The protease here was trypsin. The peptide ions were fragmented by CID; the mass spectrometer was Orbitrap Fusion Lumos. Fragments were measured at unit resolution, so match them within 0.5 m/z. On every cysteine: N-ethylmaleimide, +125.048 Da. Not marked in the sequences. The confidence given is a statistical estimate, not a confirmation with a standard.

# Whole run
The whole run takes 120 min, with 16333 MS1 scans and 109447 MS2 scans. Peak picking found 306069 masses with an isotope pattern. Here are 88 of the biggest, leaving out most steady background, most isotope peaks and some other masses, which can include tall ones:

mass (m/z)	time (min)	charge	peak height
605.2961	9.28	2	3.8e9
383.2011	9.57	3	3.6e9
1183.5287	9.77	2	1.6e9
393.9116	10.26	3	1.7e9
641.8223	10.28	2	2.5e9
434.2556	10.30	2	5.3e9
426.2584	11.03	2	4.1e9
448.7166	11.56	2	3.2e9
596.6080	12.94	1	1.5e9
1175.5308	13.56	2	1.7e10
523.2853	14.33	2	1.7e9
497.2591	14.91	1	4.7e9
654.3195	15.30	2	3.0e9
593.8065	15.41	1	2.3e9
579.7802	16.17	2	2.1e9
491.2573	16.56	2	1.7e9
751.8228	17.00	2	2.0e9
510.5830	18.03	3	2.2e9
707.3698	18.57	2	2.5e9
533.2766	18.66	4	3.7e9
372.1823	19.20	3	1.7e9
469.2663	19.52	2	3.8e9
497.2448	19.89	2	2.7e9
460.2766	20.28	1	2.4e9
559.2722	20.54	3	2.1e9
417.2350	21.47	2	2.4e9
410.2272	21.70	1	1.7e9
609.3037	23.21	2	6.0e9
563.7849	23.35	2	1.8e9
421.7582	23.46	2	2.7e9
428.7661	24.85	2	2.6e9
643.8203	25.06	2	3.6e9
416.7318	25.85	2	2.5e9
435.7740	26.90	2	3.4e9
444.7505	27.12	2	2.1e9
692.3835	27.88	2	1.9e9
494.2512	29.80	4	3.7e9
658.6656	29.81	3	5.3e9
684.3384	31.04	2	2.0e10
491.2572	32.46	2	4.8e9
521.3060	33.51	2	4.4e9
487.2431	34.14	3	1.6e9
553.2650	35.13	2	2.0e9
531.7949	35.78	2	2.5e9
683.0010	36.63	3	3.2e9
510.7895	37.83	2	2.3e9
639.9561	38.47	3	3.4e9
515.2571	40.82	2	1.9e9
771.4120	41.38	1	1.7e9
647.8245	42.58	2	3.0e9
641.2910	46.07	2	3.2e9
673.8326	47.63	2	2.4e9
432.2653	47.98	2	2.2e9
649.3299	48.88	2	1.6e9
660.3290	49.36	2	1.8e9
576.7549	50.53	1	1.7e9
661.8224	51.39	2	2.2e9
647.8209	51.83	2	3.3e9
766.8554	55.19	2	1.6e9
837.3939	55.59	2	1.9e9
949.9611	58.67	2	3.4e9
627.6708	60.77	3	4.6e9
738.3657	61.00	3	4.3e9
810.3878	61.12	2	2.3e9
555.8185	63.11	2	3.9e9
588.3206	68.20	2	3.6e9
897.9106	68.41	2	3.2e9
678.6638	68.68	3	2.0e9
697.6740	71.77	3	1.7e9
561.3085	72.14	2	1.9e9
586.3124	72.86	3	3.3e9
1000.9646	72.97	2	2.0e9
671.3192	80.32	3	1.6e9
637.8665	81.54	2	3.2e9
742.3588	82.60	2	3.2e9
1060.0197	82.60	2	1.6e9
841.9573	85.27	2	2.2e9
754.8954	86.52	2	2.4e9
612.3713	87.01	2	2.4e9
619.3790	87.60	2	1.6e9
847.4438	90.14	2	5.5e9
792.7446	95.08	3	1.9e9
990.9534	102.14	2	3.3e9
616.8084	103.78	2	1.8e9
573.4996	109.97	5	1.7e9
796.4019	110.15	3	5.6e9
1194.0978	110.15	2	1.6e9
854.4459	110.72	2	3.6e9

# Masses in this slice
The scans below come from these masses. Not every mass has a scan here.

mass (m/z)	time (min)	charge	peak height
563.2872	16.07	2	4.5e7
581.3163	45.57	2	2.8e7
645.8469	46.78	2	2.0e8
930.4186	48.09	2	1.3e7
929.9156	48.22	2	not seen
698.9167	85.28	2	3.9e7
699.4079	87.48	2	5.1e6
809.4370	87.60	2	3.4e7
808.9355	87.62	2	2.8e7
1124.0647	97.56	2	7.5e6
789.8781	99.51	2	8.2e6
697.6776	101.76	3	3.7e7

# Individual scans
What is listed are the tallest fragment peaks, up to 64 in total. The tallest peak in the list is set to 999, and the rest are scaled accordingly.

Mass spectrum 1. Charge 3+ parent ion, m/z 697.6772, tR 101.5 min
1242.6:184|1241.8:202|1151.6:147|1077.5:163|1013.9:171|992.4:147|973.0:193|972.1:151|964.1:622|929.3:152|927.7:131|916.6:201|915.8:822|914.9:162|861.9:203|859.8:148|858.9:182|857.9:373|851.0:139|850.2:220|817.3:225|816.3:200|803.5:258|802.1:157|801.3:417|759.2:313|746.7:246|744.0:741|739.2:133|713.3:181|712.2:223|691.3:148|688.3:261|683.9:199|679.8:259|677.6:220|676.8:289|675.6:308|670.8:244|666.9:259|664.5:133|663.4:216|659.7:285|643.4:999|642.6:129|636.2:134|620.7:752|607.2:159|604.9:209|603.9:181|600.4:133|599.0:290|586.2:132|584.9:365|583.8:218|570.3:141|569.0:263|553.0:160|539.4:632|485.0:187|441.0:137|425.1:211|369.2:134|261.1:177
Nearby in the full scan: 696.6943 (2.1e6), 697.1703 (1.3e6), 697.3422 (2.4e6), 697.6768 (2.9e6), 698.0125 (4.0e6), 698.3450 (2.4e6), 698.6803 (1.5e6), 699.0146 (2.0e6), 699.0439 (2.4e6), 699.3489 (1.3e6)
Possible sequences:
* YPDLDFVYPMHLNPNVR selected as M+1, 0.99
Interpreted peaks: y4 = 485.0 | y5 +N = 599.0 | y6 +L = 712.2 | y9 +PMH = 1077.5 | y9++ = 539.4 | y10++ +Y = 620.7 | y12++ +FV = 744.0 | y13++ +D = 801.3 | y14++ +L = 857.9 | y15++ +D = 915.8 | y16++ +P = 964.1 | b2 +YP = 261.1 | b7 = 850.2 | b13++ = 803.5 | b5-H2O = 586.2 | prec-H2O+++ = 691.3 | b7 M+1 = 851.0

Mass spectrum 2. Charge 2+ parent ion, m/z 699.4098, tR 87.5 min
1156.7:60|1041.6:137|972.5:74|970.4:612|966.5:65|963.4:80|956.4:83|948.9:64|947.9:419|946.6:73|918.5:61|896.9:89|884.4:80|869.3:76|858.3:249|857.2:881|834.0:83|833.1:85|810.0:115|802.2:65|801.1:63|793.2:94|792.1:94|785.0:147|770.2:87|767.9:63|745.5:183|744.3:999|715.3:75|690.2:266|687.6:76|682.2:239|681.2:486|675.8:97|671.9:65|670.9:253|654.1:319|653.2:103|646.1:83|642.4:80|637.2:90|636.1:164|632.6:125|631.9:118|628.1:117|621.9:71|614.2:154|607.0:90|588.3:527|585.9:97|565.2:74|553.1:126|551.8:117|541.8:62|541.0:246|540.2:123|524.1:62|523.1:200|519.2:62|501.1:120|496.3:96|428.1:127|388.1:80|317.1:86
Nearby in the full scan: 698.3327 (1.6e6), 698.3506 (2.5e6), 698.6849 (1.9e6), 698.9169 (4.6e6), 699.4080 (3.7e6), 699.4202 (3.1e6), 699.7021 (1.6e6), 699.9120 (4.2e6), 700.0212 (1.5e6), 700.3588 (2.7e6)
Possible sequences:
* LGAN(deam)AILGVSIAAAR, 0.95
Interpreted peaks: y3 +AAR = 317.1 | y4 +A = 388.1 | y5 +I = 501.1 | y6 +S = 588.3 | y8 +GV = 744.3 | y9 +L = 857.2 | y10 +I = 970.4 | y11 +A = 1041.6 | y12 +N(deam) = 1156.7 | y13++ +A = 614.2 | b5 = 428.1 | b6 +I = 541.0 | b7 +L = 654.1 | b6-H2O = 523.1 | b7-H2O = 636.1 | a10 = 869.3 | prec-H2O++ = 690.2 | b6 M+1 = 541.8 | y8 M+1 = 745.5 | y9 M+1 = 858.3

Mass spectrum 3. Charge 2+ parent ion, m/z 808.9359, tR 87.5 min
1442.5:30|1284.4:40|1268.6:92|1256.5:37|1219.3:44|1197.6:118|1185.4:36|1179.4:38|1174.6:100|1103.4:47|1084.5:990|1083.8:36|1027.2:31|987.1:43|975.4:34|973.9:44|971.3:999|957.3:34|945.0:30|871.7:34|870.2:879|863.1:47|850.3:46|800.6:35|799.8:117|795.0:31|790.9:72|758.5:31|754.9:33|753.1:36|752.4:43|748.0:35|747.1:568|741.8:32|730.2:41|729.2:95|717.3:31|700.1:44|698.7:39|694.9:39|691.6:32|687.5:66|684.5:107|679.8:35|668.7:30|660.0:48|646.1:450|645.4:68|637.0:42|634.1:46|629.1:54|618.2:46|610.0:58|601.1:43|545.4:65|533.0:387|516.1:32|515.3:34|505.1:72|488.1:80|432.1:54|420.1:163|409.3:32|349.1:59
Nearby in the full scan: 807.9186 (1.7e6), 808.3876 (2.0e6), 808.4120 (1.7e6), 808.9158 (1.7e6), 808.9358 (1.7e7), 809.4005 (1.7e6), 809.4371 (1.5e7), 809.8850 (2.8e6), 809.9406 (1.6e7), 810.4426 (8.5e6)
Possible sequences:
* GYQAIITPIDIAGER, 0.99
Interpreted peaks: y4 = 432.1 | y6 +DI = 660.0 | y8 +PI = 870.2 | y9 +T = 971.3 | y10 +I = 1084.5 | y11 +I = 1197.6 | y12 +A = 1268.6 | b3 +GYQ = 349.1 | b4 +A = 420.1 | b5 +I = 533.0 | b6 +I = 646.1 | b7 +T = 747.1 | b9 +PI = 957.3 | b11 +DI = 1185.4 | b12 +A = 1256.5 | b14 +GE = 1442.5 | b6-NH3 = 629.1 | b7-H2O = 729.2 | a5 = 505.1 | a6 = 618.2 | prec-H2O++ = 799.8 | b7 M+1 = 748.0

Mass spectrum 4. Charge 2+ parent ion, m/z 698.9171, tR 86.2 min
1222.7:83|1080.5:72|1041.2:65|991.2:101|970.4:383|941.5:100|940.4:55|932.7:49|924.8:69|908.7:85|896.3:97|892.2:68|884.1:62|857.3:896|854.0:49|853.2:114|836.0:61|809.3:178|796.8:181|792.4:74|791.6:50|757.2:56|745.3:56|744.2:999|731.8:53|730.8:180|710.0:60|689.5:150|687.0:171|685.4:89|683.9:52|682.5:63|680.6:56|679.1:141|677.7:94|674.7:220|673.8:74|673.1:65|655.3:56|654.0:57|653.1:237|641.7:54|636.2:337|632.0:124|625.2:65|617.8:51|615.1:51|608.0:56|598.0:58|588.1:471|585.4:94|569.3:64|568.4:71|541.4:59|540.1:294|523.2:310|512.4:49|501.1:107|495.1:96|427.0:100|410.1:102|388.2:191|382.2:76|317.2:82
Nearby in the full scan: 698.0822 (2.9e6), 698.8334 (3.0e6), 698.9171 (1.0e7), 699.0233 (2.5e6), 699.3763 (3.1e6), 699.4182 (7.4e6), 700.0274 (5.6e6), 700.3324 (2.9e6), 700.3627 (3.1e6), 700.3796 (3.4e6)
Relative to scan 2, this peptide measures about 0.99 Da lighter. The peaks in common include that scan's y4, y5, y6, y8, y9 and y10.
Possible sequences:
* LGANAILGVSIAAAR, 0.99
Interpreted peaks: y4 = 388.2 | y5 +I = 501.1 | y6 +S = 588.1 | y8 +GV = 744.2 | y9 +L = 857.3 | y10 +I = 970.4 | b5 = 427.0 | b6 +I = 540.1 | b7 +L = 653.1 | b9 +GV = 809.3 | b10 +S = 896.3 | b12 +IA = 1080.5 | b5-NH3 = 410.1 | b6-NH3 = 523.2 | b7-NH3 = 636.2 | a7 = 625.2 | b7 M+1 = 654.0 | y8 M+1 = 745.3

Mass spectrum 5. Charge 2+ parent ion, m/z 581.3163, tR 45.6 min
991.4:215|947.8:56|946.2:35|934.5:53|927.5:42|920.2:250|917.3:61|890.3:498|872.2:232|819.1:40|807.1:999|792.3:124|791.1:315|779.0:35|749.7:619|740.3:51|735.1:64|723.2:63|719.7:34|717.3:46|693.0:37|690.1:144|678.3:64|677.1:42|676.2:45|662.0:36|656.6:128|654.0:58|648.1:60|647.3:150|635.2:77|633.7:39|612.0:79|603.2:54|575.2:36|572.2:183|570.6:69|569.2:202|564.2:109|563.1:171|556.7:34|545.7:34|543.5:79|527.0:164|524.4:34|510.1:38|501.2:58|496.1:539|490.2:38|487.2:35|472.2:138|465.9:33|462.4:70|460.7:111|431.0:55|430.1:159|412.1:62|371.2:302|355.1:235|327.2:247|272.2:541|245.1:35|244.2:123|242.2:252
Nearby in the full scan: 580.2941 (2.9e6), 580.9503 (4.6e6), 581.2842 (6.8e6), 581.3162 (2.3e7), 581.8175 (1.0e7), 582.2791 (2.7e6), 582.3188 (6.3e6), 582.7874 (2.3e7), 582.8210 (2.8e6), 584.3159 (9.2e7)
Possible sequences:
* AVAIGDYTVPR, 0.99
Interpreted peaks: y2 +PR = 272.2 | y3 +V = 371.2 | y4 +T = 472.2 | y5 +Y = 635.2 | y7 +GD = 807.1 | y8 +I = 920.2 | y8++ = 460.7 | y9 +A = 991.4 | y9++ = 496.1 | b3 +AVA = 242.2 | b4 +I = 355.1 | b5 +G = 412.1 | b6 +D = 527.0 | b7 +Y = 690.1 | b8 +T = 791.1 | b9 +V = 890.3 | b9-H2O = 872.2 | a4 = 327.2 | prec-H2O++ = 572.2 | b8 M+1 = 792.3

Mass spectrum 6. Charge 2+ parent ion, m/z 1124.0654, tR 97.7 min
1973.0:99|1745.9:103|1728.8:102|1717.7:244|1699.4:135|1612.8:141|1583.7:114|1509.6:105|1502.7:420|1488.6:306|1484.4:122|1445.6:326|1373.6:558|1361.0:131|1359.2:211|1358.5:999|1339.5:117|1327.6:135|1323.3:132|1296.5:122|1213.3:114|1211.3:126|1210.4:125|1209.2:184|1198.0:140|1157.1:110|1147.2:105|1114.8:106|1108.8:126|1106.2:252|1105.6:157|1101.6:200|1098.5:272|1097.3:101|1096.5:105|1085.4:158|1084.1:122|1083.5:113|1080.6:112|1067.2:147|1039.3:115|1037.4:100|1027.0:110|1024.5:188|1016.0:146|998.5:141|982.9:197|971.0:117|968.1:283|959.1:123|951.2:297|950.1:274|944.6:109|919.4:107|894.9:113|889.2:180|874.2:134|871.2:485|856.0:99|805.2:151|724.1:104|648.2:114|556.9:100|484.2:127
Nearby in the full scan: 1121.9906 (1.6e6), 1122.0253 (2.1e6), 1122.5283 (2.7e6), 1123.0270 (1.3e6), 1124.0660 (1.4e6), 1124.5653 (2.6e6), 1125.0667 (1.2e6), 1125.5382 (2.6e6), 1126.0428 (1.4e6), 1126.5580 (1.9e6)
Possible sequences:
* VVIFAGGTGSPYFSTDTTSALR, 0.99
Interpreted peaks: y6 = 648.2 | y9 +STD = 951.2 | y10 +F = 1098.5 | y12 +PY = 1358.5 | y13 +S = 1445.6 | y14 +G = 1502.7 | y17 +GGT = 1717.7 | y18++ +A = 894.9 | b10 = 889.2 | b13 +PYF = 1296.5 | b10-H2O = 871.2 | prec-H2O++ = 1114.8

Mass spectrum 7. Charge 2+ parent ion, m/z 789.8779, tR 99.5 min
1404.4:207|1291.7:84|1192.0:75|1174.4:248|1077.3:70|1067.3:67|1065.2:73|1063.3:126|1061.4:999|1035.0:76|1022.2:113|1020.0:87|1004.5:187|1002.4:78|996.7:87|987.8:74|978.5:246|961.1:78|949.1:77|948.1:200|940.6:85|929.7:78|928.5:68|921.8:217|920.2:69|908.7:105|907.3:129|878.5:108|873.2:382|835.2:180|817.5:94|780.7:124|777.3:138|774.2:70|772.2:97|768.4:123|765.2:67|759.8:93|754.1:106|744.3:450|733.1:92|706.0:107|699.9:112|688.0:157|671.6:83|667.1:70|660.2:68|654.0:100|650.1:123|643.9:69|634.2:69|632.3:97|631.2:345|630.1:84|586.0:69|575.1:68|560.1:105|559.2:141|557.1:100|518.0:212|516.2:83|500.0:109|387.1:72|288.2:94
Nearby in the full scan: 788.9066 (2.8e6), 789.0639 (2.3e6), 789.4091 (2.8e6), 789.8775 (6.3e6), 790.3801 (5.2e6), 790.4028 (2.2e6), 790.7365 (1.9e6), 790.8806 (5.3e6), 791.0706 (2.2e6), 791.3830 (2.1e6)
Possible sequences:
* GSEMLGMELDEVIR, 0.99
Interpreted peaks: y2 +IR = 288.2 | y3 +V = 387.1 | y4 +E = 516.2 | y5 +D = 631.2 | y6 +L = 744.3 | y7 +E = 873.2 | y8 +M = 1004.5 | y9 +G = 1061.4 | y10 +L = 1174.4 | b5 = 518.0 | b6 +G = 575.1 | b7 +M = 706.0 | b8 +E = 835.2 | b9 +L = 948.1 | b10 +D = 1063.3 | b13 +EVI = 1404.4 | b5-H2O = 500.0 | b6-H2O = 557.1 | b7-H2O = 688.0 | a9 = 920.2 | prec-H2O++ = 780.7 | y5 M+1 = 632.3 | b9 M+1 = 949.1

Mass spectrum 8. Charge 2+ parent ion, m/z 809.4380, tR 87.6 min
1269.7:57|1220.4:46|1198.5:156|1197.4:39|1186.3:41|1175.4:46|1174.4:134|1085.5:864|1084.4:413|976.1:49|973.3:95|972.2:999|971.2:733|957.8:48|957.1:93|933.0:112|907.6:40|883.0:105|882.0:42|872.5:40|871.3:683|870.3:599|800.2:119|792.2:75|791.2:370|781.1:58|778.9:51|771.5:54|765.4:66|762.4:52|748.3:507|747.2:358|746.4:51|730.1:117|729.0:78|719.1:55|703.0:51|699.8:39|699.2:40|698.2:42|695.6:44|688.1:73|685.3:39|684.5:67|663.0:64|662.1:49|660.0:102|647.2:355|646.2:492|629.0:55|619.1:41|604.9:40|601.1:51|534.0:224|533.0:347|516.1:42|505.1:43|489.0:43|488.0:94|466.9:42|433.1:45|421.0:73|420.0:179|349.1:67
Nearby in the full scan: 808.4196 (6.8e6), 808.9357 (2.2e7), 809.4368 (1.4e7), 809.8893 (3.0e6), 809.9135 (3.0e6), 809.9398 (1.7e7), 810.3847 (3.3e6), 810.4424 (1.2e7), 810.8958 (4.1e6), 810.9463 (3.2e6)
Possible sequences:
* GYQAIITPIDIAGER selected as M+1, 0.95
Interpreted peaks: y6 = 660.0 | y8 +PI = 870.3 | y9 +T = 971.2 | y10 +I = 1084.4 | y11 +I = 1197.4 | b3 +GYQ = 349.1 | b4 +A = 420.0 | b5 +I = 533.0 | b6 +I = 646.2 | b7 +T = 747.2 | b5-NH3 = 516.1 | b6-NH3 = 629.0 | b7-NH3 = 730.1 | a5 = 505.1

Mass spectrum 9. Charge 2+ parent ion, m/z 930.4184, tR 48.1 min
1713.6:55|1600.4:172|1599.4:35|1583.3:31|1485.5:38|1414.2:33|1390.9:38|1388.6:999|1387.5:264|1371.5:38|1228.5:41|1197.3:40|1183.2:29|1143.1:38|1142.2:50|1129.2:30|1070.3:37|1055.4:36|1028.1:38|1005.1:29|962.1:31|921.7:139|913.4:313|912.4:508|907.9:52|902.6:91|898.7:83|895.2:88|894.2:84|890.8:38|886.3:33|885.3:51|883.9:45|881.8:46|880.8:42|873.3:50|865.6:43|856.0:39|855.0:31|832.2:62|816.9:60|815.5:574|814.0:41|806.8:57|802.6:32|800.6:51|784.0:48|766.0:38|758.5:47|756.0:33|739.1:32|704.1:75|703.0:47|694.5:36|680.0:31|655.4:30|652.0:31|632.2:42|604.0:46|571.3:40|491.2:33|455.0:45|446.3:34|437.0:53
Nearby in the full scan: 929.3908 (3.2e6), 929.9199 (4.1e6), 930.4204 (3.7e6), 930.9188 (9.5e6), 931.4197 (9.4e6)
Possible sequences:
* NDN(deam)KPCTEEAWADLK, 0.35
* NDNKPCTEEAWADLK selected as M+1, 0.30
* N(deam)DNKPCTEEAWADLK, 0.20
The 1 Da shift has two readings: isotope or deamidation.
Interpreted peaks (best match): y5 = 632.2 | y7 +EA = 832.2 | y11 = 1387.5 | y13++ +N(deam)K = 815.5 | y14++ +D = 873.3 | b8 = 1028.1 | b12 = 1485.5 | b13 +D = 1600.4 | b14 +L = 1713.6 | b4-H2O = 455.0 | b13-NH3 = 1583.3

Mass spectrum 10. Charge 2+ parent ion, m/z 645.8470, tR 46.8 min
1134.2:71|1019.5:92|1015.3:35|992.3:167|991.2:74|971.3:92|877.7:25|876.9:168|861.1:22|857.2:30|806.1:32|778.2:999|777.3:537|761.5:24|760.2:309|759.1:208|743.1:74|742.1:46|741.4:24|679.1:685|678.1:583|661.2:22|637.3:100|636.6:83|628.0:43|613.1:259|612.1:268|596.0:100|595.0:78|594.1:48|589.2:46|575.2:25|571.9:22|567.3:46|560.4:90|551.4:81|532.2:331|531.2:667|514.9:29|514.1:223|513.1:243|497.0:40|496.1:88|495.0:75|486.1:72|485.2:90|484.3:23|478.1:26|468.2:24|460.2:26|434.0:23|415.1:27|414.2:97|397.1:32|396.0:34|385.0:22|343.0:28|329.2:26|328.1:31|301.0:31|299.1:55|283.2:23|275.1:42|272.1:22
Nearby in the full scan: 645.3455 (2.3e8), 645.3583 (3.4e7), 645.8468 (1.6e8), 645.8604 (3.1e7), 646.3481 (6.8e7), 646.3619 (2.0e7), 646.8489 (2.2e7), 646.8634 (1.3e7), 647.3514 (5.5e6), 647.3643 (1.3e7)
Possible sequences:
* LGQDVVFPGTTR selected as M+1, 0.99
Interpreted peaks: y4 = 434.0 | y5 +P = 531.2 | y6 +F = 678.1 | y7 +V = 777.3 | y9 +DV = 991.2 | y10++ +Q = 560.4 | b3 +LGQ = 299.1 | b4 +D = 414.2 | b5 +V = 513.1 | b6 +V = 612.1 | b7 +F = 759.1 | y6-NH3 = 661.2 | y10-H2O++ = 551.4 | b4-H2O = 396.0 | b5-H2O = 495.0 | b6-H2O = 594.1 | b7-NH3 = 742.1 | a5 = 485.2 | b5-NH3 or y9++ = 496.1 | b4 M+1 = 415.1

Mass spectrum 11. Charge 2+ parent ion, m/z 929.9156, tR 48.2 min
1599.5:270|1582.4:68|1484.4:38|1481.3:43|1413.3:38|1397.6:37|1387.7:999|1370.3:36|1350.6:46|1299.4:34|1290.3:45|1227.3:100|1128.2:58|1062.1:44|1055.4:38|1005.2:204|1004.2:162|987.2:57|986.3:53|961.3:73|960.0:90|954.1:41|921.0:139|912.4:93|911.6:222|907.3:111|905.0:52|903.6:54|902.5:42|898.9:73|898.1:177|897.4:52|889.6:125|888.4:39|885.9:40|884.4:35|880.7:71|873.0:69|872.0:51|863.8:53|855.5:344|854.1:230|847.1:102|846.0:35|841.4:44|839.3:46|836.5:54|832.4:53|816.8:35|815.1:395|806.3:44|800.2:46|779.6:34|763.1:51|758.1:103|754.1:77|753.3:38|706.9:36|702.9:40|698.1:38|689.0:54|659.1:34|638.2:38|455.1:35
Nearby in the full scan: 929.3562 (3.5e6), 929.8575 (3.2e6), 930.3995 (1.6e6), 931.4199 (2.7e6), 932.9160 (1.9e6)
Possible sequences:
* NDNKPCTEEAWADLK, 0.99
Interpreted peaks: y7 = 832.4 | y8 +E = 961.3 | y10 +CT = 1290.3 | y11 +P = 1387.7 | y12++ +K = 758.1 | y13++ +N = 815.1 | y14++ +D = 873.0 | b7 = 898.1 | b10 +EEA = 1227.3 | b11 +W = 1413.3 | b12 +A = 1484.4 | b13 +D = 1599.5 | b4-NH3 = 455.1 | b13-NH3 = 1582.4 | prec-H2O++ = 921.0 | b7 M+1 = 898.9

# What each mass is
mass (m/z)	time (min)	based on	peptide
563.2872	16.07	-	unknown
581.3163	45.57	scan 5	AVAIGDYTVPR
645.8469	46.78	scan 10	LGQDVVFPGTTR selected as M+1
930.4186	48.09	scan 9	NDN(deam)KPCTEEAWADLK (uncertain)
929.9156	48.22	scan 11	NDNKPCTEEAWADLK
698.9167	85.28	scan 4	LGANAILGVSIAAAR
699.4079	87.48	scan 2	LGAN(deam)AILGVSIAAAR
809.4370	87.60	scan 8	GYQAIITPIDIAGER selected as M+1
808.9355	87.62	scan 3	GYQAIITPIDIAGER
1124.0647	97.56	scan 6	VVIFAGGTGSPYFSTDTTSALR
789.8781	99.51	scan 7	GSEMLGMELDEVIR
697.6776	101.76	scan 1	YPDLDFVYPMHLNPNVR selected as M+1